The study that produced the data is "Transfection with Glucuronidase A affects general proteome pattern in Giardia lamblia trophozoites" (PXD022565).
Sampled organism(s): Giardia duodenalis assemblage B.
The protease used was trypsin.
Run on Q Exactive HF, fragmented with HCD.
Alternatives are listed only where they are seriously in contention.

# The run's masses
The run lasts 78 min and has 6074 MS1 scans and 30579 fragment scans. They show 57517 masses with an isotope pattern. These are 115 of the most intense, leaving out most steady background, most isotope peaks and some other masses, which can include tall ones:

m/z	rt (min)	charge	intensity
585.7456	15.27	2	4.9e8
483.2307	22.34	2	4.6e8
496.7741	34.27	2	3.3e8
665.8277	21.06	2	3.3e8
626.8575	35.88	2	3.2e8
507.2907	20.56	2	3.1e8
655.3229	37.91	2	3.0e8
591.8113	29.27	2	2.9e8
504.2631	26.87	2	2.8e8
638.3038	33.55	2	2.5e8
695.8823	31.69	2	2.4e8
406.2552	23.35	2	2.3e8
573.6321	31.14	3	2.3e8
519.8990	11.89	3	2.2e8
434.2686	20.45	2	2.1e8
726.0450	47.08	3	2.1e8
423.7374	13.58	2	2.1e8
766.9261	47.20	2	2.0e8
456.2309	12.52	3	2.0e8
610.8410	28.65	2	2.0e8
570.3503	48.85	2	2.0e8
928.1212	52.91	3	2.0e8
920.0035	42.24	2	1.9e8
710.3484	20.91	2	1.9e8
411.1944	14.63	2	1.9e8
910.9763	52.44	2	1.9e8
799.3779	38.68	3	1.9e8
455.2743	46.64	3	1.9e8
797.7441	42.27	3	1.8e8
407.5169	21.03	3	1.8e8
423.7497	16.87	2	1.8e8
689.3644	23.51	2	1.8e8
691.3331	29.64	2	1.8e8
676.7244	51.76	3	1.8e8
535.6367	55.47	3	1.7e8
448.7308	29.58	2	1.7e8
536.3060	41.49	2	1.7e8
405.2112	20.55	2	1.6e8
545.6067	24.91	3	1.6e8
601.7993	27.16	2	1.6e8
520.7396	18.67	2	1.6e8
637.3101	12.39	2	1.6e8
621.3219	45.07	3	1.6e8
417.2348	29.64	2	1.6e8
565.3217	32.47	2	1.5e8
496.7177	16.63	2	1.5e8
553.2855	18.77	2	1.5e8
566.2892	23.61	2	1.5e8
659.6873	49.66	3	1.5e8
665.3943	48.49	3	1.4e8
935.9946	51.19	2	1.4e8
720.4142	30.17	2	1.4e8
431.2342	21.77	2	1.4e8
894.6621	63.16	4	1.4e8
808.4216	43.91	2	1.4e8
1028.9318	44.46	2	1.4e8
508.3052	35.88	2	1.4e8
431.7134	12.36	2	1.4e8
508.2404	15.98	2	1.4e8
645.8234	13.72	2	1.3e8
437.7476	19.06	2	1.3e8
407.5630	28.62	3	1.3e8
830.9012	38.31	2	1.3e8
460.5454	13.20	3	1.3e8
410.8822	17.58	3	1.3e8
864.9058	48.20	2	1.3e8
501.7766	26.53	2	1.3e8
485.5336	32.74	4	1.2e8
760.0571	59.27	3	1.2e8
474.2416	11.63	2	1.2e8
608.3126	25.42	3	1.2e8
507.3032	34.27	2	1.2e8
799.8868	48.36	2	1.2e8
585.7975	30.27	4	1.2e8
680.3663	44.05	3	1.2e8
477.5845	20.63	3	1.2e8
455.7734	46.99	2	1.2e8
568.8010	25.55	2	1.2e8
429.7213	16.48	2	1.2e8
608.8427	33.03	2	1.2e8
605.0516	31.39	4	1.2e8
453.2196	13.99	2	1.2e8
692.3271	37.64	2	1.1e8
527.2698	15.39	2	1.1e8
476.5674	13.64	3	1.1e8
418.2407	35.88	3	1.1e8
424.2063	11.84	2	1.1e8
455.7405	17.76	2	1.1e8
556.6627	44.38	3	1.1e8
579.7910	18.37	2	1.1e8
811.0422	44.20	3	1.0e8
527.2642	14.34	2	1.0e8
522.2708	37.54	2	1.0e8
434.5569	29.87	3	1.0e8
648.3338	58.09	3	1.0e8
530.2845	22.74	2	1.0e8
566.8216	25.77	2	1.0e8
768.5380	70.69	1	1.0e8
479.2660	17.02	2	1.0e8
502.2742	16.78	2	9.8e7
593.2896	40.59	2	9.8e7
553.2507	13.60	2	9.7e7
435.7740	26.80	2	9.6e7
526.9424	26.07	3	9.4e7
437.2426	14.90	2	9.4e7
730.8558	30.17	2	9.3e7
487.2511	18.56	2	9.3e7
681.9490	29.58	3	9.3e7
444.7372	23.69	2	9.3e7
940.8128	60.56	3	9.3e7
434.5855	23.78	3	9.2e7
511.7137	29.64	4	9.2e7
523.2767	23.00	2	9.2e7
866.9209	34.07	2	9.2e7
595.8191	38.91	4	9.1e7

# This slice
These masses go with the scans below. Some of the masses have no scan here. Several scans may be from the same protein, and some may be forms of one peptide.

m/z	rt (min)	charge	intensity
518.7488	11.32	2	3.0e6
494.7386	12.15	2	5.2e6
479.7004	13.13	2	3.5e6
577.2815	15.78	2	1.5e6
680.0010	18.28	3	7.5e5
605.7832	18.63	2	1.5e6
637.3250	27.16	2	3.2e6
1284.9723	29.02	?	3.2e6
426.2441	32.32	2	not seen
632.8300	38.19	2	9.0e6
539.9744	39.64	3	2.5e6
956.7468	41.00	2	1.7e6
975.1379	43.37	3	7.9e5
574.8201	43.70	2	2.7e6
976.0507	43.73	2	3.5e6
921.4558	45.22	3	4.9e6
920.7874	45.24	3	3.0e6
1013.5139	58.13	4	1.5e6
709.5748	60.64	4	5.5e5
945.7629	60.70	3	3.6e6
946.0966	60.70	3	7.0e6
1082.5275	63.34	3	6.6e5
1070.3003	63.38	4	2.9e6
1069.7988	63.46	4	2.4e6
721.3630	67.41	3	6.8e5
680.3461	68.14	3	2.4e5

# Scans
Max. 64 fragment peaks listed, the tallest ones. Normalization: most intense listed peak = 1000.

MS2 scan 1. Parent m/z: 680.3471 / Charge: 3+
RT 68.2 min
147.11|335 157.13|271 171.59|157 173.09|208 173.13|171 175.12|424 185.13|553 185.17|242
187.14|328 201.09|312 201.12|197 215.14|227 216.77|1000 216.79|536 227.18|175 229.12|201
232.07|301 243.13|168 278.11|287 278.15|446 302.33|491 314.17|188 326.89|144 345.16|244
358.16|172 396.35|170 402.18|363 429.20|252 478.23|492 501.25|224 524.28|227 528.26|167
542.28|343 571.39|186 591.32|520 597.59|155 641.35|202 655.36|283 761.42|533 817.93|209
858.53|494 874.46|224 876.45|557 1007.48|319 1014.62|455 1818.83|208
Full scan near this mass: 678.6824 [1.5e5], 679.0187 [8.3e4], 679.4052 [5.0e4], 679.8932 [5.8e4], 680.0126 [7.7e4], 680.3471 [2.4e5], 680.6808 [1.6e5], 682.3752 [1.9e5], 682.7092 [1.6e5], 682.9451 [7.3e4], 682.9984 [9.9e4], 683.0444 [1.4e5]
Top hit: IALEDLVYNMDGILAEMK at M+1
Est. probability: 0.98
Alternative assignments: -
Annotation: y(1) = 147.11, a(2) = 157.13, b(2) = 185.13, y(2) = 278.15, int. ALE = 314.17, int. LED = 358.16, int. ALED = 429.20, y(4) = 478.23, b(5) = 542.28, y(5) = 591.32, b(6) = 655.36, y(7) = 761.42, y(8) = 876.45, y(9) = 1007.48

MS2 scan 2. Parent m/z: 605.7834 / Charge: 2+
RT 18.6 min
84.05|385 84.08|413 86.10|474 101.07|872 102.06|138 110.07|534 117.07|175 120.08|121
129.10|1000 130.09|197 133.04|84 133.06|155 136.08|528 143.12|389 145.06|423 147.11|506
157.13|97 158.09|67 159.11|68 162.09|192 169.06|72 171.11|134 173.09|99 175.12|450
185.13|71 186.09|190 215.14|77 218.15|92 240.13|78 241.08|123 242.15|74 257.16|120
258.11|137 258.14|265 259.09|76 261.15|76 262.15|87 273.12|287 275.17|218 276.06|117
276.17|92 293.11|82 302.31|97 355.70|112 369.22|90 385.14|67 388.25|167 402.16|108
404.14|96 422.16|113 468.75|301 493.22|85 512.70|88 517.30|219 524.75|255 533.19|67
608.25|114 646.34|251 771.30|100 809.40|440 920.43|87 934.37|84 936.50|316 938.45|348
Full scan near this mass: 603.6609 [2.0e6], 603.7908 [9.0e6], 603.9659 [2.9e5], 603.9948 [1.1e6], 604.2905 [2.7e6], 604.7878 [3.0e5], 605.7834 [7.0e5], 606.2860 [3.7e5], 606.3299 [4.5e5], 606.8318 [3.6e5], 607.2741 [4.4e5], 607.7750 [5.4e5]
Top hit: SGQEYEELQK
Est. probability: 0.99
Alternative assignments: -
Annotation: Imm-E-H2O = 84.05, Imm-K-NH3 = 84.08, Imm-L/I = 86.10, Imm-Q = 101.07, Imm-E = 102.06, a(2) = 117.07, y(1)-H2O = 129.10, y(1)-NH3 = 130.09, Imm-Y = 136.08, b(2) = 145.06, y(1) = 147.11, y(2)-H2O = 257.16, y(2)-NH3 = 258.14, b(3) = 273.12, y(2) = 275.17, b(4)-NH3 = 385.14, y(3) = 388.25, b(4) = 402.16, int. EYE-H2O = 404.14, int. EYE = 422.16, y(4) = 517.30, y(8)-H2O++ = 524.75, y(5) = 646.34, y(6) = 809.40, y(7)-H2O = 920.43, y(7) = 938.45

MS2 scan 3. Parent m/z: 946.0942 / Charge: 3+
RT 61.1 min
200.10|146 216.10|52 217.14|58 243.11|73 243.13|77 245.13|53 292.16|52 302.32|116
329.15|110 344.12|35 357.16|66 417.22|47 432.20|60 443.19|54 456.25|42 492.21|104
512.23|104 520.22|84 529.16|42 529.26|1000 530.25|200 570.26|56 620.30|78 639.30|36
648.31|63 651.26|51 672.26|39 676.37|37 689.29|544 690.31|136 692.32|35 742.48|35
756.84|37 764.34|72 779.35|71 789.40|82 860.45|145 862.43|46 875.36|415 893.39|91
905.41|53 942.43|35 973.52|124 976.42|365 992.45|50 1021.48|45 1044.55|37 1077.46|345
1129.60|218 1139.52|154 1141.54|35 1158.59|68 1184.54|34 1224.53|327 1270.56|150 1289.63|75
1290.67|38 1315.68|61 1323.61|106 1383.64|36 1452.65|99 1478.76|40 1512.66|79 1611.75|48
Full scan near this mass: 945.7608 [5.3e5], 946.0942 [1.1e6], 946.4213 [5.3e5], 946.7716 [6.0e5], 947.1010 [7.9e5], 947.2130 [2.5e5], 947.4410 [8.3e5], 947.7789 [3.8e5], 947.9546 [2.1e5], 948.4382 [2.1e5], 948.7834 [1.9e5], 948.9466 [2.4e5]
Top hit: AQEYKPGMAYMIEVFTTWC[Carbamidomethyl]PPC[Carbamidomethyl]R at M+1
Est. probability: 0.99
Alternative assignments: -
Annotation: b(2) = 200.10, int. MI-CO = 217.14, int. IE = 243.13, int. MI = 245.13, int. YK = 292.16, b(3) = 329.15, int. PGMA = 357.16, y(3) = 432.20, b(4) = 492.21, y(4)-NH3 = 512.23, int. PGMAY = 520.22, y(4) = 529.26, b(10)++ = 570.26, b(5) = 620.30, int. PGMAYM = 651.26, y(5)-NH3 = 672.26, y(5) = 689.29, b(12)++ = 692.32, b(13)++ = 756.84, y(6) = 875.36, b(8) = 905.41, y(7) = 976.42, y(8) = 1077.46, b(10) = 1139.52, y(9) = 1224.53, b(11) = 1270.56, y(10) = 1323.61, b(12) = 1383.64, y(11) = 1452.65, b(14) = 1611.75

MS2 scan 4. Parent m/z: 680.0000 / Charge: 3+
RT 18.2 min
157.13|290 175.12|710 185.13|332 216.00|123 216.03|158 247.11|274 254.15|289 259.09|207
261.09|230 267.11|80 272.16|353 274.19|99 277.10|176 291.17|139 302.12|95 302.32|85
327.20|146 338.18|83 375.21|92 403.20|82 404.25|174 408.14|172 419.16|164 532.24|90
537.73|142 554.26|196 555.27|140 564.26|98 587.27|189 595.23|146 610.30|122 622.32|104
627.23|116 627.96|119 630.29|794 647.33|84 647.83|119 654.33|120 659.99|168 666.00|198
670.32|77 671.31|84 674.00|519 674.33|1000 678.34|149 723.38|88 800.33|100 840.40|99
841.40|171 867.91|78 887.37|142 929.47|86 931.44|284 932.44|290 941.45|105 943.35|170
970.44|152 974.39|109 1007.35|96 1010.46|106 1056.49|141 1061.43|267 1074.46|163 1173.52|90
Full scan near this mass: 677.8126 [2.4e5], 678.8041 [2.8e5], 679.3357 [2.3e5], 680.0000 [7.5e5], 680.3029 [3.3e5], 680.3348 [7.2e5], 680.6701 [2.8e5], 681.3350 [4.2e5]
Top hit: [Acetyl]-MQAESAPRPERPERGER
Est. probability: 0.90
Alternative assignments: -
Annotation: y(1) = 175.12, b(2) = 302.12, y(16)+++ = 622.32, prec-H2O+++ = 674.00, prec-NH3+++ = 674.33, b(16)++ = 932.44, b(9) = 1010.46
Probably co-isolated: GLQSSSGSSSFC[Carbamidomethyl]R, charge 2, m/z 680.30; its peaks: y(7) = 800.33, y(8) = 887.37, y(9) = 974.39, y(10) = 1061.43

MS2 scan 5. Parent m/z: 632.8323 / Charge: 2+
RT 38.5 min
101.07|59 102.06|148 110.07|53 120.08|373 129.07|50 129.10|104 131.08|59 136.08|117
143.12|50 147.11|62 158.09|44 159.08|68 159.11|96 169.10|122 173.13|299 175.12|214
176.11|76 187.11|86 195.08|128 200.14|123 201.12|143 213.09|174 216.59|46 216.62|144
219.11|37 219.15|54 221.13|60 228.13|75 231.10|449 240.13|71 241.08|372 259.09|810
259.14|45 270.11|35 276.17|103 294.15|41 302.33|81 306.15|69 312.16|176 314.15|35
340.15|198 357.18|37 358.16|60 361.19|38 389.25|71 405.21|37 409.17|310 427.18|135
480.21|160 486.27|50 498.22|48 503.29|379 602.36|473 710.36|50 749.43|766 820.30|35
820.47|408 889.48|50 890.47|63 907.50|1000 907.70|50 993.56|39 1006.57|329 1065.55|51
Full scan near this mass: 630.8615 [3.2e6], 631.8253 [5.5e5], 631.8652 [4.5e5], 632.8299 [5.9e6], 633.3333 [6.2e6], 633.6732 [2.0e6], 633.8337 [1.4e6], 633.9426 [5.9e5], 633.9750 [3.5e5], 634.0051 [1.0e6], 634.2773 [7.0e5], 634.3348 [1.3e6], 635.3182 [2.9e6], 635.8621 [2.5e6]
Top hit: EEVSAFVNLTR
Est. probability: 0.99
Alternative assignments: -
Annotation: a(1) = 102.06, Imm-F = 120.08, int. SA-CO = 131.08, y(1)-NH3 = 158.09, int. SA = 159.08, int. VS-CO = 159.11, int. VS-H2O = 169.10, y(1) = 175.12, int. VS = 187.11, int. NL-CO = 200.14, int. AF = 219.11, int. NL = 228.13, a(2) = 231.10, b(2)-H2O = 241.08, b(2) = 259.09, y(2)-NH3 = 259.14, y(2) = 276.17, int. SAF = 306.15, b(3)-H2O = 340.15, b(3) = 358.16, int. FVN = 361.19, y(3) = 389.25, int. VSAF = 405.21, b(4)-H2O = 427.18, y(4)-NH3 = 486.27, b(5)-H2O = 498.22, y(4) = 503.29, y(5) = 602.36, y(6) = 749.43, y(7) = 820.47, y(8)-NH3 = 890.47, y(8) = 907.50, y(9) = 1006.57

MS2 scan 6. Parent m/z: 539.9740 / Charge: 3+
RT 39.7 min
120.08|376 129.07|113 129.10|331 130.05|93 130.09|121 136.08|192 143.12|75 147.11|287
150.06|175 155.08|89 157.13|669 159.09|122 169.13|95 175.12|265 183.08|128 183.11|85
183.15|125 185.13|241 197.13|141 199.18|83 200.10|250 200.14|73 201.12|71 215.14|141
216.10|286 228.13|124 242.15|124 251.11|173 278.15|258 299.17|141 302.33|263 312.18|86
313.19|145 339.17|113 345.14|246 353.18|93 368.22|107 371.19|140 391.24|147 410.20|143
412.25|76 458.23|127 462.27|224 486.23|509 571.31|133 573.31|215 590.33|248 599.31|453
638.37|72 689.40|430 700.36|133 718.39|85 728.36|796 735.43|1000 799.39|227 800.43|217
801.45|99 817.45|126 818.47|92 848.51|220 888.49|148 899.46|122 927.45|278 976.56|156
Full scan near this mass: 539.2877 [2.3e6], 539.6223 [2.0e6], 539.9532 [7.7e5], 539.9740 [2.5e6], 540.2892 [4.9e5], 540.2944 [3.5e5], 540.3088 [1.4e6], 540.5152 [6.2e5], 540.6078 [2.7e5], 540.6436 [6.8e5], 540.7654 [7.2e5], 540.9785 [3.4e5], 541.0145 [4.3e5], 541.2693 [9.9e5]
Top hit: ALSQELQLPVNIHR
Est. probability: 0.99
Alternative assignments: -
Annotation: a(2) = 157.13, y(1) = 175.12, b(2) = 185.13, y(2) = 312.18, int. SQE = 345.14, int. QEL-H2O = 353.18, y(6)++ = 368.22, int. QEL = 371.19, int. LSQE = 458.23, y(5) = 638.37, y(6)-NH3 = 718.39, y(6) = 735.43, y(7) = 848.51, y(8) = 976.56
Probably co-isolated: AREELEAQVQALMK, charge 3, m/z 539.29; its peaks: y(1) = 147.11, y(2) = 278.15, y(3) = 391.24, y(4) = 462.27, b(4) = 486.23, y(5) = 590.33, b(5) = 599.31, y(6) = 689.40, b(6) = 728.36, b(7) = 799.39, b(8) = 927.45

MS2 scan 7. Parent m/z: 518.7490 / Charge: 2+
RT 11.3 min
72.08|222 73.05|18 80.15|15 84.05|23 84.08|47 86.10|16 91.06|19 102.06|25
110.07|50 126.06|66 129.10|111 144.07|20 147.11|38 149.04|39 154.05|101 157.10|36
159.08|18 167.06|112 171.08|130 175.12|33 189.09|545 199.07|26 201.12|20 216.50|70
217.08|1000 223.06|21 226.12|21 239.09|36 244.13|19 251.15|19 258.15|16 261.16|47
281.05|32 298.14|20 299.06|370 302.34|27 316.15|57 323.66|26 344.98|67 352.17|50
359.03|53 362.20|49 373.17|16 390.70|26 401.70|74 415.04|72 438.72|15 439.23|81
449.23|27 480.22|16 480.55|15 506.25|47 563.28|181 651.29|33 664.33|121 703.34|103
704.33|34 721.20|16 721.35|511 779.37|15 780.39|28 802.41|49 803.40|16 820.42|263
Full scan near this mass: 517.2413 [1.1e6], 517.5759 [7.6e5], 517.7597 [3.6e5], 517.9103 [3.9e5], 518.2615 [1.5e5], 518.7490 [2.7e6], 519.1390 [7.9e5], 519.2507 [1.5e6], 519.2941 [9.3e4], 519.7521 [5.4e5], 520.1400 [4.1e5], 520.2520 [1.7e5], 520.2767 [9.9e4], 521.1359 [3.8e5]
Top hit: SEVGTGGSTNK
Est. probability: 0.99
Alternative assignments: -
Annotation: Imm-V = 72.08, Imm-E-H2O = 84.05, Imm-K-NH3 = 84.08, Imm-E = 102.06, y(1)-H2O = 129.10, y(1) = 147.11, int. VG = 157.10, int. GT = 159.08, a(2) = 189.09, b(2)-H2O = 199.07, b(2) = 217.08, y(2)-NH3 = 244.13, int. VGT = 258.15, y(2) = 261.16, b(3)-H2O = 298.14, b(3) = 316.15, y(7)-H2O++ = 323.66, y(8)-H2O++ = 352.17, y(3) = 362.20, b(4) = 373.17, y(9)-H2O++ = 401.70, y(4) = 449.23, y(5) = 506.25, y(6) = 563.28, y(7) = 664.33, y(8)-H2O = 703.34, y(8) = 721.35, y(9)-H2O = 802.41, y(9) = 820.42

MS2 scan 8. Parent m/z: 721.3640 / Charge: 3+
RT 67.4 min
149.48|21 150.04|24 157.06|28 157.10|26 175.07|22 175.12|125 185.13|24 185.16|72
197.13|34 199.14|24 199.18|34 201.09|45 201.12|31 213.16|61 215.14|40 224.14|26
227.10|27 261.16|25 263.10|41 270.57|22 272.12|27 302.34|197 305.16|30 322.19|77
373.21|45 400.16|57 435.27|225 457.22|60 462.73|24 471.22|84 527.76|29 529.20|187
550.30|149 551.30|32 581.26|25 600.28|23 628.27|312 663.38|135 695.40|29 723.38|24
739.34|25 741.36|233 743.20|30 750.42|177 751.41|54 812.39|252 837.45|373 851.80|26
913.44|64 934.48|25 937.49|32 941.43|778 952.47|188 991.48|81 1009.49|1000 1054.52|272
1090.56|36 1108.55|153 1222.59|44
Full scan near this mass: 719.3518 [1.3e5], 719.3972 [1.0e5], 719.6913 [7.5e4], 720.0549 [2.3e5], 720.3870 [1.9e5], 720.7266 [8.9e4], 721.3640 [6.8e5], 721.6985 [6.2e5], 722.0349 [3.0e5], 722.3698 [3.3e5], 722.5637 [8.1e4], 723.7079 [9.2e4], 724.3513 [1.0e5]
Top hit: DFHEVLAELVGDSSLDLFR
Est. probability: 0.99
Alternative assignments: -
Annotation: int. SS-H2O = 157.06, int. VG = 157.10, int. SS = 175.07, y(1) = 175.12, int. LA = 185.13, int. VL-CO = 185.16, int. AE = 201.09, int. SL = 201.12, int. VL = 213.16, int. LF = 261.16, b(2) = 263.10, int. VGD = 272.12, y(2)-NH3 = 305.16, y(2) = 322.19, b(3) = 400.16, y(3) = 435.27, b(8)++ = 471.22, b(9)++ = 527.76, b(4) = 529.20, y(4) = 550.30, a(5) = 600.28, b(5) = 628.27, y(5) = 663.38, b(6) = 741.36, y(6) = 750.42, b(7) = 812.39, y(7) = 837.45, a(8) = 913.44, b(8) = 941.43, y(8) = 952.47, y(9)-H2O = 991.48, y(9) = 1009.49, b(9) = 1054.52, y(10)-H2O = 1090.56, y(10) = 1108.55

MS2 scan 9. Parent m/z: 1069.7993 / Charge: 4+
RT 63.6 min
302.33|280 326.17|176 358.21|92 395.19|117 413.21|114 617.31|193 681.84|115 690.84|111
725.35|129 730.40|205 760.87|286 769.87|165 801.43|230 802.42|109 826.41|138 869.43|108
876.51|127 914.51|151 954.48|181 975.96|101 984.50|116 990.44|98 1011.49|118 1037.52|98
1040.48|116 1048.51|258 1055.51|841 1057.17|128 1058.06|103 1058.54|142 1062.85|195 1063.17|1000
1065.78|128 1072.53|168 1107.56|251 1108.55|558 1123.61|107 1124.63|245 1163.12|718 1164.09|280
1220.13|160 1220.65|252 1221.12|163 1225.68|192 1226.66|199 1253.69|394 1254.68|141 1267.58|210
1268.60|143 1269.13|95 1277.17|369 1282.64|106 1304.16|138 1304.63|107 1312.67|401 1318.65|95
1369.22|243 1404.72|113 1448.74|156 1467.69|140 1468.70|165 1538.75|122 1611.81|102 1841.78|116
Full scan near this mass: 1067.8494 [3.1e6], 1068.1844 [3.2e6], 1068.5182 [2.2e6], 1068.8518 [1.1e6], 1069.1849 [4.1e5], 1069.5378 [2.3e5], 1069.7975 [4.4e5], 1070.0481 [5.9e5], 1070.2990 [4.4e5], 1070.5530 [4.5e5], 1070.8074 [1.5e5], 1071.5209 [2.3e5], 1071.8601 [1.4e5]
Top hit: VSEGRPEQATPDLSALANNPLFSQLRDDPEIIALMQNPK at M+1
Est. probability: 0.99
Alternative assignments: -
Annotation: int. PDL = 326.17, y(3) = 358.21, y(5) = 617.31, b(13)-H2O++ = 681.84, b(13)++ = 690.84, b(14)-H2O++ = 725.35, y(6) = 730.40, b(15)-H2O++ = 760.87, b(15)++ = 769.87, y(7) = 801.43, b(16)++ = 826.41, y(8) = 914.51, b(9) = 954.48, b(19)++ = 975.96, y(17)++ = 984.50, b(10) = 1055.51, y(18)++ = 1058.06, b(21)-NH3++ = 1072.53, y(20)++ = 1163.12, y(21)++ = 1220.13, y(11) = 1253.69, b(12) = 1267.58, y(22)++ = 1277.17, y(23)-NH3++ = 1304.16, y(23)++ = 1312.67, b(25)++ = 1318.65, y(24)++ = 1369.22, y(25)++ = 1404.72, b(14) = 1467.69, b(14) isotope = 1468.70, b(15) = 1538.75

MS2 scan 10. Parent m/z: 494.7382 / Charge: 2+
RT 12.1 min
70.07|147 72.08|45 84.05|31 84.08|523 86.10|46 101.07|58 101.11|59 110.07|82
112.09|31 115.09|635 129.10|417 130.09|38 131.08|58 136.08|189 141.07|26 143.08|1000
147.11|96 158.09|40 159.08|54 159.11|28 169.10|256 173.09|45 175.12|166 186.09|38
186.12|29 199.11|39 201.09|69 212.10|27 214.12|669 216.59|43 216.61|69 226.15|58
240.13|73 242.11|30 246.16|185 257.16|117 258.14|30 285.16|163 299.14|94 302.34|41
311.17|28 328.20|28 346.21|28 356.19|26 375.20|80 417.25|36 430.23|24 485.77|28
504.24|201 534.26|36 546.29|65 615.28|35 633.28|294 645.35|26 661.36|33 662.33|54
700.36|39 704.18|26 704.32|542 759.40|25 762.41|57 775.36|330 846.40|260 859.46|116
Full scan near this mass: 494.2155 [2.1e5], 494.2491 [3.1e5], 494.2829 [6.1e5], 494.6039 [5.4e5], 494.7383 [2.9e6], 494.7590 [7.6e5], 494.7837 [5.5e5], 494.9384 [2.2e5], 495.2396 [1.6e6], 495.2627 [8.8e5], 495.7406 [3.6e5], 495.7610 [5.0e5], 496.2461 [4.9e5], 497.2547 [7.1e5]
Top hit: AAAAAEEEAR
Est. probability: 0.99
Alternative assignments: -
Annotation: Imm-E-H2O = 84.05, Imm-R-NH3 = 112.09, a(2) = 115.09, b(2) = 143.08, y(1)-NH3 = 158.09, int. AE-CO = 173.09, y(1) = 175.12, a(3) = 186.12, int. AE = 201.09, b(3) = 214.12, y(2) = 246.16, a(4) = 257.16, b(4) = 285.16, a(5) = 328.20, b(5) = 356.19, y(3) = 375.20, y(4) = 504.24, y(5)-H2O = 615.28, y(5) = 633.28, y(6) = 704.32, y(7) = 775.36, y(8) = 846.40

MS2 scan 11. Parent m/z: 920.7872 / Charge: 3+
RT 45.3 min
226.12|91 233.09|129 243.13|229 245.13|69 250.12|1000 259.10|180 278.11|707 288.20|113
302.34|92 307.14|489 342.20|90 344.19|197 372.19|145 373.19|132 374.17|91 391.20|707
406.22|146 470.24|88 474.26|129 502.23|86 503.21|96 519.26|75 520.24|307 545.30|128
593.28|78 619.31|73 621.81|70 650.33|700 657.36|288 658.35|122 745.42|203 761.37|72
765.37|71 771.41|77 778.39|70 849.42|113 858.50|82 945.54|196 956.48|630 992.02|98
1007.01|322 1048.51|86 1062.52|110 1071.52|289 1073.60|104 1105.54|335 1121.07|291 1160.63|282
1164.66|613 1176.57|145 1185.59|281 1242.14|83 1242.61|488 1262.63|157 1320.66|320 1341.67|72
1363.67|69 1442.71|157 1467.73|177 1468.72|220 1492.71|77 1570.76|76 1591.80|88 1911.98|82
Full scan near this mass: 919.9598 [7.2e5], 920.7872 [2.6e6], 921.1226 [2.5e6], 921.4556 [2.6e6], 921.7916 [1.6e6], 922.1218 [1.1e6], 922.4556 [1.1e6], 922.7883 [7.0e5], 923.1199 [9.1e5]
Top hit: NYLEVETPMLQTVHGGAAAQPFVC[Carbamidomethyl]K
Est. probability: 0.99
Alternative assignments: -
Annotation: int. QP = 226.12, int. LE = 243.13, int. PF = 245.13, a(2) = 250.12, b(2) = 278.11, y(2) = 307.14, int. PFV = 344.19, b(3)-H2O = 373.19, b(3)-NH3 = 374.17, b(3) = 391.20, y(3) = 406.22, int. PMLQ = 470.24, b(4)-H2O = 502.23, b(4)-NH3 = 503.21, b(4) = 520.24, b(5) = 619.31, y(12)++ = 621.81, y(5) = 650.33, y(6)-NH3 = 761.37, y(6) = 778.39, y(7) = 849.42, b(18)++ = 956.48, y(19)++ = 1007.01, y(10) = 1048.51, y(20)-H2O++ = 1062.52, y(20)++ = 1071.52, y(11) = 1105.54, y(21)++ = 1121.07, y(22)-H2O++ = 1176.57, y(22)++ = 1185.59, y(23)++ = 1242.14, y(12) = 1242.61, y(13) = 1341.67, y(14) = 1442.71, y(15) = 1570.76, y(18) = 1911.98

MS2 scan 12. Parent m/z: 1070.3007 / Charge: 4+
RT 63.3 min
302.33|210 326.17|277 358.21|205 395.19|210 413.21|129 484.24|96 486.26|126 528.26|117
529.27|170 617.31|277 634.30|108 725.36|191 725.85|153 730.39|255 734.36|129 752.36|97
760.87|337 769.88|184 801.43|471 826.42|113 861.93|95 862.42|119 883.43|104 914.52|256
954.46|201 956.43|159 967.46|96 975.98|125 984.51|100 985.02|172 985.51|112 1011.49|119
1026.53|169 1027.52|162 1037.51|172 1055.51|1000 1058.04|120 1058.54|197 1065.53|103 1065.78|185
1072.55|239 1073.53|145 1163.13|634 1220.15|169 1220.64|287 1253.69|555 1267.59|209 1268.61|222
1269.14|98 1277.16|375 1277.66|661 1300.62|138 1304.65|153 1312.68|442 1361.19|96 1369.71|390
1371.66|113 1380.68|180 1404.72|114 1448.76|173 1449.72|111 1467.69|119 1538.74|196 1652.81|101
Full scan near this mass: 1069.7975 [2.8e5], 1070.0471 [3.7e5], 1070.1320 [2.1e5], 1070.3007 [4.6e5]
Top hit: VSEGRPEQATPDLSALANNPLFSQLRDDPEIIALMQNPK at M+3
Est. probability: 0.98
Alternative assignments: -
Annotation: int. PDL = 326.17, y(3) = 358.21, int. PDLS = 413.21, int. PDLSA = 484.24, y(4) = 486.26, b(10)++ = 528.26, b(5) = 529.27, y(5) = 617.31, b(12)++ = 634.30, b(14)-H2O++ = 725.36, b(14)-NH3++ = 725.85, y(6) = 730.39, b(14)++ = 734.36, b(15)-H2O++ = 760.87, b(15)++ = 769.88, y(7) = 801.43, b(16)++ = 826.42, b(17)++ = 861.93, b(17)++ isotope = 862.42, b(8) = 883.43, y(8) = 914.52, b(9) = 954.46, b(19)-NH3++ = 967.46, b(19)++ = 975.98, y(17)++ = 984.51, a(10) = 1027.52, b(10)-H2O = 1037.51, b(10) = 1055.51, y(18)++ = 1058.04, y(18)++ isotope = 1058.54, b(21)-NH3++ = 1072.55, y(20)++ = 1163.13, y(21)++ = 1220.15, y(11) = 1253.69, b(12) = 1267.59, y(22)++ = 1277.16, y(22)++ isotope = 1277.66, y(23)++ = 1312.68, b(13) = 1380.68, y(25)++ = 1404.72, b(14)-H2O = 1449.72, b(14) = 1467.69, b(15) = 1538.74

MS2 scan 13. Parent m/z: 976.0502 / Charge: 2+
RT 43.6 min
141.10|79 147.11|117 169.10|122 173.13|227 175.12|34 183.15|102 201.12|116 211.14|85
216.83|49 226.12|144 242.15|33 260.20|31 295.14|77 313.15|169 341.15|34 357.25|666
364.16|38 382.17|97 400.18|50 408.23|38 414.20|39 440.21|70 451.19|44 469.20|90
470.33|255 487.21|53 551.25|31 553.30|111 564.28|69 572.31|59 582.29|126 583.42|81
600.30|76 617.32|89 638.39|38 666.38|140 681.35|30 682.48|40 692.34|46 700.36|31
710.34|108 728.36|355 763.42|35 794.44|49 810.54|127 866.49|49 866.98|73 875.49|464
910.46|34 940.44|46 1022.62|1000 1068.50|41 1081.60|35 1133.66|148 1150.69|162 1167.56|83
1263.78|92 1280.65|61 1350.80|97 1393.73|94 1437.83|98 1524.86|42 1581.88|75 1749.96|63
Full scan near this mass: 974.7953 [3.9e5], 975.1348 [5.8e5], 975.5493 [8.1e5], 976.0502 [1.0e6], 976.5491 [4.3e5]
Top hit: TVPAGSSSLQPDGAVILPIK at M+1
Est. probability: 0.99
Alternative assignments: -
Annotation: int. PA-CO = 141.10, y(1) = 147.11, int. PA = 169.10, a(2) = 173.13, int. LP-CO = 183.15, b(2) = 201.12, int. LP = 211.14, int. QP = 226.12, int. LQ = 242.15, y(2) = 260.20, int. PAGS = 313.15, int. QPD = 341.15, y(3) = 357.25, int. PAGSS = 400.18, b(5)-H2O = 408.23, int. PDGAV = 440.21, y(4) = 470.33, int. PAGSSS = 487.21, int. PDGAVI = 553.30, a(7) = 572.31, b(7)-H2O = 582.29, y(5) = 583.42, b(7) = 600.30, y(8) = 810.54, y(18)-H2O++ = 866.49, y(18)-NH3++ = 866.98, y(18)++ = 875.49, b(10)-H2O = 910.46, y(10) = 1022.62, y(11)-NH3 = 1133.66, y(11) = 1150.69, y(12) = 1263.78, y(13) = 1350.80, y(14) = 1437.83, y(15) = 1524.86, y(16) = 1581.88, y(18) = 1749.96

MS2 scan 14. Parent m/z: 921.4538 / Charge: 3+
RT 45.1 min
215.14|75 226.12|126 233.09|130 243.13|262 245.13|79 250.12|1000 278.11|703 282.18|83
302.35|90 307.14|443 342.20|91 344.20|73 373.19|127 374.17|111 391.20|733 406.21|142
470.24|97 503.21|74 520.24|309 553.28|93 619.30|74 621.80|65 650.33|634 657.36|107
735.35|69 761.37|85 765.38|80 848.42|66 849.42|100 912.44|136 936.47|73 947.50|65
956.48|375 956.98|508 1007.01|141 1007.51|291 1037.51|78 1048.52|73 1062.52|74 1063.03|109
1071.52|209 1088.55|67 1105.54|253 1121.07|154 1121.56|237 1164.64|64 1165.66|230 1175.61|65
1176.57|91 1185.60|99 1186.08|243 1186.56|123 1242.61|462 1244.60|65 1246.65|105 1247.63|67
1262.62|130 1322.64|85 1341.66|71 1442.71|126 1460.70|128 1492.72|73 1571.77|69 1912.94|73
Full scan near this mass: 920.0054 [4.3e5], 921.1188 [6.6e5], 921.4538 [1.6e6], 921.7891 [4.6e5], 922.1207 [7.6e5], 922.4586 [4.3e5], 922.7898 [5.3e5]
Top hit: NYLEVETPMLQTVHGGAAAQPFVC[Carbamidomethyl]K at M+2
Est. probability: 0.98
Alternative assignments: -
Annotation: int. LE-CO = 215.14, int. QP = 226.12, int. LE = 243.13, int. PF = 245.13, a(2) = 250.12, b(2) = 278.11, y(2) = 307.14, int. PFV = 344.20, b(3)-H2O = 373.19, b(3)-NH3 = 374.17, b(3) = 391.20, y(3) = 406.21, int. PMLQ = 470.24, b(4)-NH3 = 503.21, b(4) = 520.24, y(4) = 553.28, b(5) = 619.30, y(12)++ = 621.80, y(5) = 650.33, y(6)-NH3 = 761.37, y(7) = 849.42, b(17)-NH3++ = 912.44, b(18)++ = 956.48, b(18)++ isotope = 956.98, y(19)++ = 1007.01, y(19)++ isotope = 1007.51, y(10) = 1048.52, y(20)-H2O++ = 1062.52, y(20)-NH3++ = 1063.03, y(20)++ = 1071.52, y(11) = 1105.54, y(21)++ = 1121.07, y(21)++ isotope = 1121.56, y(22)-H2O++ = 1176.57, y(22)++ = 1185.60, y(12) = 1242.61, y(13) = 1341.66, y(14) = 1442.71

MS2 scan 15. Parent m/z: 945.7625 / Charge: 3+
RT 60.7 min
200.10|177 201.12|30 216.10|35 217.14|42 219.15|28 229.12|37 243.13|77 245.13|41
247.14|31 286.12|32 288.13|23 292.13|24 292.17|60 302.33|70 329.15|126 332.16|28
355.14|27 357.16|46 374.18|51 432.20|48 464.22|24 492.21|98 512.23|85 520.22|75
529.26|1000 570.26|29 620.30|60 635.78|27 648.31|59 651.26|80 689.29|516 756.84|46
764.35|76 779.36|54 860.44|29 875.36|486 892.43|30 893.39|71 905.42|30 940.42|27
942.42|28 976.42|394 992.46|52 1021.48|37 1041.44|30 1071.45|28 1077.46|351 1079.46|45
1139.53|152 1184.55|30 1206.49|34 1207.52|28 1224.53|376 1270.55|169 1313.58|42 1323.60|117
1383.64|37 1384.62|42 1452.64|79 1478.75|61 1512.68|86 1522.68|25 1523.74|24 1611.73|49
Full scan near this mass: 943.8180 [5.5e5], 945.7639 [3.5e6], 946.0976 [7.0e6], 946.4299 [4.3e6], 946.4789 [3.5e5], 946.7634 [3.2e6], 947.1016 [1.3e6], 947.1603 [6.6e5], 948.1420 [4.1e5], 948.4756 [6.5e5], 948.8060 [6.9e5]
Top hit: AQEYKPGMAYMIEVFTTWC[Carbamidomethyl]PPC[Carbamidomethyl]R
Est. probability: 0.99
Alternative assignments: -
Annotation: b(2) = 200.10, int. EV-CO = 201.12, int. MI-CO = 217.14, int. VF-CO = 219.15, int. EV = 229.12, int. IE = 243.13, int. MI = 245.13, int. VF = 247.14, int. PGM = 286.12, int. TW = 288.13, int. YK = 292.17, b(3) = 329.15, int. PGMA = 357.16, int. MIE = 374.18, y(3) = 432.20, a(4) = 464.22, b(4) = 492.21, y(4)-NH3 = 512.23, int. PGMAY = 520.22, y(4) = 529.26, b(10)++ = 570.26, b(5) = 620.30, b(11)++ = 635.78, int. PGMAYM = 651.26, y(5) = 689.29, b(13)++ = 756.84, y(6) = 875.36, b(8) = 905.42, y(7) = 976.42, y(8) = 1077.46, b(10) = 1139.53, y(9)-NH3 = 1207.52, y(9) = 1224.53, b(11) = 1270.55, y(10) = 1323.60, b(12) = 1383.64, y(11) = 1452.64, b(13) = 1512.68, b(14) = 1611.73

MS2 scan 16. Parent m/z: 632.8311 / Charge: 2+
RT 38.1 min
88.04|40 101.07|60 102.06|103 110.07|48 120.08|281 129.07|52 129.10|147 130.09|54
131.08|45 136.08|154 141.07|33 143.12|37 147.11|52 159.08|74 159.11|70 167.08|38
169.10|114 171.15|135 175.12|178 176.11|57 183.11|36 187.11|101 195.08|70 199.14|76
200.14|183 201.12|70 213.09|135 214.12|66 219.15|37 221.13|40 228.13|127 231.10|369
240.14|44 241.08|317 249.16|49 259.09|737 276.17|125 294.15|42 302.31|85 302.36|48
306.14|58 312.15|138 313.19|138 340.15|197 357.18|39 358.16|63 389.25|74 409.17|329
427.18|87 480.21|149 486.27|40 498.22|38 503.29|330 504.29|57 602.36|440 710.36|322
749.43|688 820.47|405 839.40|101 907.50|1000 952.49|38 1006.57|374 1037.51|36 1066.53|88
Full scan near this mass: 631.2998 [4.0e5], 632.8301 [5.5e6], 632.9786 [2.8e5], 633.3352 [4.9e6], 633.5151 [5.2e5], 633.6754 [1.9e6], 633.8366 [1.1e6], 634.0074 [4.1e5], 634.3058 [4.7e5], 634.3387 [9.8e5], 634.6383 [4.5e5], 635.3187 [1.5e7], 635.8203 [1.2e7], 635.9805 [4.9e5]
Same precursor as scan 5 and at about the same time. The peaks in common include scan 5's y(2), y(3), y(4), y(5), y(6), y(7), y(8) and y(9).
Top hit: EEVSAFVNLTR
Est. probability: 0.99
Alternative assignments: -
Annotation: a(1) = 102.06, Imm-F = 120.08, int. SA-CO = 131.08, int. SA-H2O = 141.07, int. SA = 159.08, int. VS-CO = 159.11, int. VS-H2O = 169.10, y(1) = 175.12, int. VS = 187.11, int. NL-CO = 200.14, int. VN = 214.12, int. NL = 228.13, a(2) = 231.10, b(2)-H2O = 241.08, b(2) = 259.09, y(2) = 276.17, int. SAF = 306.14, b(3)-H2O = 340.15, b(3) = 358.16, y(3) = 389.25, b(4)-H2O = 427.18, y(4)-NH3 = 486.27, b(5)-H2O = 498.22, y(4) = 503.29, y(5) = 602.36, y(6) = 749.43, y(7) = 820.47, y(8) = 907.50, y(9) = 1006.57

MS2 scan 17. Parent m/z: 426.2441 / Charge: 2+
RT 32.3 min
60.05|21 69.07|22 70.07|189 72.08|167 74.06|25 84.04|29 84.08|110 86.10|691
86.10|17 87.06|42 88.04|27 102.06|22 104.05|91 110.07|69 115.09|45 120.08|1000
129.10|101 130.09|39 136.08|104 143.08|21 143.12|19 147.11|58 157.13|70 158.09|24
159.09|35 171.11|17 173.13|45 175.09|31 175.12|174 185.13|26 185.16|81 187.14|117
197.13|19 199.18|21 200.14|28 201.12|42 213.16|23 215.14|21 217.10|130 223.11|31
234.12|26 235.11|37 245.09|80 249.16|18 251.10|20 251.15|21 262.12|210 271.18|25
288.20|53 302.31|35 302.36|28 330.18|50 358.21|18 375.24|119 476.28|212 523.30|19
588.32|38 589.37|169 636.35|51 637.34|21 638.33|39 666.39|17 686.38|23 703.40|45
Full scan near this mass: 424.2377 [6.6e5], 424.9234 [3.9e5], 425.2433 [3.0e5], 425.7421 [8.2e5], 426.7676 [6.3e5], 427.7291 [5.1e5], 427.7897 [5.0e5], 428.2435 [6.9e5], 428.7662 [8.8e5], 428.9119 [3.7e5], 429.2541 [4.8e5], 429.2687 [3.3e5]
Top hit: FNITSIR at M+1
Est. probability: 0.90
Alternative assignments: -
Annotation: Imm-S = 60.05, Imm-T = 74.06, Imm-L/I = 86.10, Imm-N = 87.06, Imm-F = 120.08, y(1)-NH3 = 158.09, int. SI-CO = 173.13, y(1) = 175.12, int. IT-CO = 187.14, int. IT-H2O = 197.13, int. SI = 201.12, int. IT = 215.14, a(2) = 234.12, b(2)-NH3 = 245.09, b(2) = 262.12, y(2)-NH3 = 271.18, y(2) = 288.20, y(3)-NH3 = 358.21, y(3) = 375.24, y(4) = 476.28, y(5) = 589.37, y(6)-NH3 = 686.38

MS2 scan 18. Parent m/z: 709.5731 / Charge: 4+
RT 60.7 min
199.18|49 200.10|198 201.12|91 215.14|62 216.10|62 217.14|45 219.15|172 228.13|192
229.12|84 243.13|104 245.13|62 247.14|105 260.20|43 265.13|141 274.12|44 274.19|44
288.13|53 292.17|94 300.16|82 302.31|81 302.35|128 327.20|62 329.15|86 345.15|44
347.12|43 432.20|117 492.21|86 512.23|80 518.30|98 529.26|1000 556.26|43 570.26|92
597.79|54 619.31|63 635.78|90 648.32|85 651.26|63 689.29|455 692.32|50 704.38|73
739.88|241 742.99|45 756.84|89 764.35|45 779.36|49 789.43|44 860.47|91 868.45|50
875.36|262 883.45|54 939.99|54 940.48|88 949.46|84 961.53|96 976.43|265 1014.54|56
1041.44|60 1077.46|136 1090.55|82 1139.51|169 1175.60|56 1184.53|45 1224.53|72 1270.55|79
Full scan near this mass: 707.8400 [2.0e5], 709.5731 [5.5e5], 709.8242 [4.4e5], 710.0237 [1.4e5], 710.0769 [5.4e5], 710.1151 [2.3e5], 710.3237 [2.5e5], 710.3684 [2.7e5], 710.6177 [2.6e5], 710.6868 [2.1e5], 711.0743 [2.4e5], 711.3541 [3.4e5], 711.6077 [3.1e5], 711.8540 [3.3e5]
The same neutral mass as scan 15, in a different charge state and at about the same time. Shared peaks include that scan's b(11)++, b(13)++, y(3), y(4), y(5), y(6), y(8) and y(9).
Top hit: AQEYKPGMAYMIEVFTTWC[Carbamidomethyl]PPC[Carbamidomethyl]R
Est. probability: 0.99
Alternative assignments: -
Annotation: b(2) = 200.10, int. EV-CO = 201.12, int. IE-CO = 215.14, int. MI-CO = 217.14, int. VF-CO = 219.15, int. EV = 229.12, int. IE = 243.13, int. MI = 245.13, int. VF = 247.14, y(4)++ = 265.13, int. TW = 288.13, int. YK = 292.17, b(3) = 329.15, y(5)++ = 345.15, y(3) = 432.20, b(4) = 492.21, y(4)-NH3 = 512.23, y(4) = 529.26, b(10)++ = 570.26, b(11)++ = 635.78, int. PGMAYM = 651.26, y(5) = 689.29, b(12)++ = 692.32, b(13)++ = 756.84, y(6) = 875.36, y(8) = 1077.46, b(10) = 1139.51, y(9) = 1224.53, b(11) = 1270.55

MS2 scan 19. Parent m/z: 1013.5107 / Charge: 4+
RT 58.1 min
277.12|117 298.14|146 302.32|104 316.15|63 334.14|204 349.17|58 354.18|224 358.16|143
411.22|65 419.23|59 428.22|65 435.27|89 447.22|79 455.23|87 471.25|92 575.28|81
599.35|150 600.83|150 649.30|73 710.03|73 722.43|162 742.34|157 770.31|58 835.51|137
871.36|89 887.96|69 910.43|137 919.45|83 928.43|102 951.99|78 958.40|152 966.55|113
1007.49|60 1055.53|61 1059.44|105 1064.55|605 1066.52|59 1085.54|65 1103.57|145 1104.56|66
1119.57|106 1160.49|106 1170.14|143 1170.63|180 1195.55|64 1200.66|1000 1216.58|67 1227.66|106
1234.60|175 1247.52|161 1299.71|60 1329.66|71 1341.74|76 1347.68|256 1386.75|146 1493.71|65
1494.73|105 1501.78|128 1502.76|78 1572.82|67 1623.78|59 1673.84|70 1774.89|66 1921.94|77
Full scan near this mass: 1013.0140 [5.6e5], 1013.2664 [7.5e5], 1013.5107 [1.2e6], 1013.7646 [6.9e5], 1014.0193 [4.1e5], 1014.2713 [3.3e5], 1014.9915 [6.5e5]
Top hit: EVSLGTSSDKVMIFEGLQPQQTTADSVPHMISTVFIR at M+2
Est. probability: 0.65
Alternative assignments: EVSLGTSSDKVMIFEGLQ[Deamidated]PQQTTADSVPHMISTVFIR at M+1, 0.35
A deamidated peptide is hard to tell from a heavier isotope of the unmodified one.
Annotation for the leading candidate: int. FE = 277.12, b(3)-H2O = 298.14, b(3) = 316.15, int. FEG = 334.14, int. QPQ = 354.18, b(4)-H2O = 411.22, int. EGLQ = 428.22, y(3) = 435.27, int. IFEG = 447.22, int. PQQT = 455.23, y(10)++ = 600.83, y(19)+++ = 710.03, y(6) = 722.43, y(7) = 835.51, y(16)++ = 887.96, y(17)++ = 951.99, y(8) = 966.55, y(18)-NH3++ = 1007.49, y(19)-H2O++ = 1055.53, y(19)++ = 1064.55, b(11)-H2O = 1085.54, b(11) = 1103.57, y(20)-H2O++ = 1119.57, y(10) = 1200.66, b(12)-H2O = 1216.58, b(12) = 1234.60, y(11) = 1299.71, b(13)-H2O = 1329.66, b(13) = 1347.68, y(12) = 1386.75, b(14) = 1494.73, y(13) = 1501.78, y(14) = 1572.82, b(15) = 1623.78, y(15) = 1673.84, y(16) = 1774.89, b(18) = 1921.94

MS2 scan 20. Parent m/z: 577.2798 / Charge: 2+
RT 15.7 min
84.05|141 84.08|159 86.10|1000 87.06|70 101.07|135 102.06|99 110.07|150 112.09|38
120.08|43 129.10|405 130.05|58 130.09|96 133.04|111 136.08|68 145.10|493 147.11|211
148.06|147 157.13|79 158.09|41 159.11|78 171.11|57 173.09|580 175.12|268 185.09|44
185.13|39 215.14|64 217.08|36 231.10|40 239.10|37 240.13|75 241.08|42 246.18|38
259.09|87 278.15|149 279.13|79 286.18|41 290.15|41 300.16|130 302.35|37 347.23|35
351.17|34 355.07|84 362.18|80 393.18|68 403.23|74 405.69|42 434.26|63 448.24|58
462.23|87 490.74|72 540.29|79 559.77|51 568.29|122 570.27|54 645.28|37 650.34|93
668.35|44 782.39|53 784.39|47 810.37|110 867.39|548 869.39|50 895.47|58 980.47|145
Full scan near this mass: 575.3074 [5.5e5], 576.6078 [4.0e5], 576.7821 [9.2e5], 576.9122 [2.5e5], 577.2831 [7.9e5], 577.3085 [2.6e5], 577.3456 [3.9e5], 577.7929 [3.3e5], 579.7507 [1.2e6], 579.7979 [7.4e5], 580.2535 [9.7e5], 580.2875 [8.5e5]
Top hit: EELNQHLDR
Est. probability: 0.90
Alternative assignments: -
Annotation: Imm-E-H2O = 84.05, Imm-L/I = 86.10, Imm-N = 87.06, Imm-Q = 101.07, a(1) = 102.06, Imm-H = 110.07, Imm-R-NH3 = 112.09, y(1)-NH3 = 158.09, y(1) = 175.12, a(2) = 231.10, b(2)-H2O = 241.08, b(2) = 259.09, y(2) = 290.15, y(7)++ = 448.24, y(4) = 540.29, y(5)-H2O = 650.34, y(5) = 668.35, y(6) = 782.39, y(7) = 895.47
Probably co-isolated: TAIGC[Carbamidomethyl]SESTVK, charge 2, m/z 576.78; its peaks: y(1) = 147.11, b(2) = 173.09, y(2) = 246.18, b(3) = 286.18, y(3) = 347.23, y(4) = 434.26, y(7) = 810.37, y(8) = 867.39, y(9) = 980.47

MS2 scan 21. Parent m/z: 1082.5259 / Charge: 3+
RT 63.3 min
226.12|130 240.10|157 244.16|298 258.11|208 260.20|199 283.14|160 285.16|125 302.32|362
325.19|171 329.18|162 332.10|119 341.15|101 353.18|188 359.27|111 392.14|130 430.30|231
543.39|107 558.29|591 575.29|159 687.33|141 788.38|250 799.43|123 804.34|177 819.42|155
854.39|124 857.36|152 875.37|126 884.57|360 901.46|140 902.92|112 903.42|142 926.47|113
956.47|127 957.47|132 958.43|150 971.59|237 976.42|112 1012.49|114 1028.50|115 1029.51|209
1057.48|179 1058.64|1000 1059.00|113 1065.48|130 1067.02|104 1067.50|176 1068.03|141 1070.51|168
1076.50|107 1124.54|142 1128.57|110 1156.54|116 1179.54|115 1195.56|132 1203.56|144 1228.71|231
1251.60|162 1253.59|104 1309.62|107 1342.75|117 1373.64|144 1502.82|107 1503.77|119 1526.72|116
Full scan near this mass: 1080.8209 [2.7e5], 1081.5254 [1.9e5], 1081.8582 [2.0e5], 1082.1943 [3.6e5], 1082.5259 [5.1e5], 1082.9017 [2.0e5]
Top hit: AISDSGSGEATVQFDEFC[Carbamidomethyl]NGISSPLMLAVLK at M+2
Est. probability: 0.90
Alternative assignments: -
Annotation: int. GEA-H2O = 240.10, a(3) = 244.16, int. GEA = 258.11, y(2) = 260.20, int. NGI = 285.16, int. TVQ = 329.18, int. C[Carbamidomethyl]NG = 332.10, y(3) = 359.27, int. FDE = 392.14, y(4) = 430.30, y(5) = 543.39, b(9) = 804.34, b(10)-H2O = 857.36, b(10) = 875.37, y(8) = 884.57, b(11)-H2O = 958.43, y(9) = 971.59, b(11) = 976.42, y(18)-NH3++ = 1012.49, b(12)-H2O = 1057.48, y(10) = 1058.64, b(13) = 1203.56, y(12) = 1228.71, y(13) = 1342.75, y(14) = 1502.82

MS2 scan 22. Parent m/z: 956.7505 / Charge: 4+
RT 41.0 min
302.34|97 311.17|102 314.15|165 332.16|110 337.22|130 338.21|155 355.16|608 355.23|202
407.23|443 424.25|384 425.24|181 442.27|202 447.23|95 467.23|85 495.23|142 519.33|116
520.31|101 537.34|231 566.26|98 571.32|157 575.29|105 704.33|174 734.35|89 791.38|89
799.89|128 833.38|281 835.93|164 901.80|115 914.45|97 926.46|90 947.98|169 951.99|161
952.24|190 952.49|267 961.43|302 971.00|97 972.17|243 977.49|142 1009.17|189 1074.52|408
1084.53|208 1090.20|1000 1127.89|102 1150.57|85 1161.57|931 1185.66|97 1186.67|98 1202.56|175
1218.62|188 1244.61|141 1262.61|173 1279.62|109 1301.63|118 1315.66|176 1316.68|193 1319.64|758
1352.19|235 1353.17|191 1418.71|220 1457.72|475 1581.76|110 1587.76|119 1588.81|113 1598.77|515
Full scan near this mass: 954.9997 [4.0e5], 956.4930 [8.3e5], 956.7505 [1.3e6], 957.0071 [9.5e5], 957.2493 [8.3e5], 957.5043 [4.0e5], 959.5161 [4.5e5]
Top hit: QILSLPEQPNPGIHQTELTKPADLQIQEEQGNTR at M+1
Est. probability: 0.98
Alternative assignments: -
Annotation: b(3)-H2O = 337.22, b(3)-NH3 = 338.21, int. PEQ = 355.16, b(3) = 355.23, b(4)-H2O = 424.25, b(4)-NH3 = 425.24, b(4) = 442.27, y(4) = 447.23, b(5)-H2O = 537.34, int. PEQPN = 566.26, y(5) = 575.29, y(6) = 704.33, y(14)-NH3++ = 791.38, y(14)++ = 799.89, y(7) = 833.38, y(24)+++ = 901.80, y(16)++ = 914.45, prec-H2O++++ = 951.99, prec-NH3++++ = 952.24, prec-NH3++++ isotope = 952.49, y(8) = 961.43, y(17)++ = 971.00, y(26)+++ = 972.17, y(9) = 1074.52, y(29)+++ = 1090.20, y(30)+++ = 1127.89, y(10) = 1202.56, y(21)++ = 1218.62, y(11) = 1315.66, y(24)++ = 1352.19, y(26)++ = 1457.72, y(14)-NH3 = 1581.76, y(14) = 1598.77

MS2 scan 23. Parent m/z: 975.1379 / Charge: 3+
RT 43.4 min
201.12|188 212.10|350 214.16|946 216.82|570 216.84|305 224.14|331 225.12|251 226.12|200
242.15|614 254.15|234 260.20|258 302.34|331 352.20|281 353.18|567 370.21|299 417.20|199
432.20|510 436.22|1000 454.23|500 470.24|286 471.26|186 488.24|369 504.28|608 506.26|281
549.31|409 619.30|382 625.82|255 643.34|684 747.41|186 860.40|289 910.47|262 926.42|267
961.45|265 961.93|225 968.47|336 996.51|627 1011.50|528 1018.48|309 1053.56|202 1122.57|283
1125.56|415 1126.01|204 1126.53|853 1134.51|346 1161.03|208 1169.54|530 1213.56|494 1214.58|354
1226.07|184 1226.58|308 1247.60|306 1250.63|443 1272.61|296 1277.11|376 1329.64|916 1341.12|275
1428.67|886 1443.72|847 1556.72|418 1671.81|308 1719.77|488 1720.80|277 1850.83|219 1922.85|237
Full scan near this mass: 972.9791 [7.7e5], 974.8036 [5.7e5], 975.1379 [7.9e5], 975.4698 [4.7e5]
Top hit: QLQTLSSELAMYQSQSSEYKDSIER at M+2
Est. probability: 0.99
Alternative assignments: -
Annotation: int. LS = 201.12, a(2) = 214.16, b(2)-H2O = 224.14, b(2)-NH3 = 225.12, b(2) = 242.15, b(3)-H2O = 352.20, b(3)-NH3 = 353.18, b(3) = 370.21, b(4)-NH3 = 454.23, b(4) = 471.26, y(4) = 504.28, y(5) = 619.30, y(6) = 747.41, y(14)++ = 860.40, y(7) = 910.47, y(16)++ = 961.45, prec-H2O+++ = 968.47, b(10)-H2O = 1053.56, y(19)++ = 1126.01, y(9) = 1126.53, y(20)-NH3++ = 1161.03, y(20)++ = 1169.54, y(10) = 1213.56, y(21)++ = 1226.07, y(21)++ isotope = 1226.58, y(12) = 1428.67, y(13) = 1556.72, y(14) = 1719.77, y(15) = 1850.83

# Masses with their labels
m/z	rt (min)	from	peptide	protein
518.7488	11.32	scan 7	SEVGTGGSTNK	-
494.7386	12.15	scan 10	AAAAAEEEAR	-
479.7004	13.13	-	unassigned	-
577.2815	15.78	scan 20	EELNQHLDR	Viral A-type inclusion protein repeat protein/ Coiled-coil protein (A0A132NPU0)
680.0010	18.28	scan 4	[Acetyl]-MQAESAPRPERPERGER	-
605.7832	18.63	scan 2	SGQEYEELQK	Viral A-type inclusion protein repeat protein/ Coiled-coil protein (A0A132NPU0)
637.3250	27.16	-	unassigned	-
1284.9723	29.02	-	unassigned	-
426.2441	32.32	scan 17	FNITSIR at M+1	-
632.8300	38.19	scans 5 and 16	EEVSAFVNLTR	-
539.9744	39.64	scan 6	ALSQELQLPVNIHR	Viral A-type inclusion protein repeat protein/ Coiled-coil protein (A0A132NPU0)
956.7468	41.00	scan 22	QILSLPEQPNPGIHQTELTKPADLQIQEEQGNTR at M+1	-
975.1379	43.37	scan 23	QLQTLSSELAMYQSQSSEYKDSIER at M+2	Viral A-type inclusion protein repeat protein/ Coiled-coil protein (A0A132NPU0)
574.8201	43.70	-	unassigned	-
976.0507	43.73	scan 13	TVPAGSSSLQPDGAVILPIK at M+1	-
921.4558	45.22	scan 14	NYLEVETPMLQTVHGGAAAQPFVC[Carbamidomethyl]K at M+2	-
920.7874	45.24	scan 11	NYLEVETPMLQTVHGGAAAQPFVC[Carbamidomethyl]K	-
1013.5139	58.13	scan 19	EVSLGTSSDKVMIFEGLQPQQTTADSVPHMISTVFIR at M+2 (uncertain)	-
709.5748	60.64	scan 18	AQEYKPGMAYMIEVFTTWC[Carbamidomethyl]PPC[Carbamidomethyl]R	-
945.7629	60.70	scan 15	AQEYKPGMAYMIEVFTTWC[Carbamidomethyl]PPC[Carbamidomethyl]R	-
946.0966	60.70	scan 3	AQEYKPGMAYMIEVFTTWC[Carbamidomethyl]PPC[Carbamidomethyl]R at M+1	-
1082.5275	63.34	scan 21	AISDSGSGEATVQFDEFC[Carbamidomethyl]NGISSPLMLAVLK at M+2	-
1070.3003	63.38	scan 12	VSEGRPEQATPDLSALANNPLFSQLRDDPEIIALMQNPK at M+3	-
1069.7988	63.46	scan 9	VSEGRPEQATPDLSALANNPLFSQLRDDPEIIALMQNPK at M+1	-
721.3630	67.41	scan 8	DFHEVLAELVGDSSLDLFR	Viral A-type inclusion protein repeat protein/ Coiled-coil protein (A0A132NPU0)
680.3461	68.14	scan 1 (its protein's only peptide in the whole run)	IALEDLVYNMDGILAEMK at M+1	Ribosome biogenesis protein BMS1/ PrerRNA processing essential GTPase (A0A132NZF9) (rests on one peptide)

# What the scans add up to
- Scans 2, 6, 8, 20 and 23: 5 peptides of Viral A-type inclusion protein repeat protein/ Coiled-coil protein (QR46_3994, A0A132NPU0). These scans cover residues 33-51, 188-196, 274-283, 713-726 and 804-828 of its 900 residues.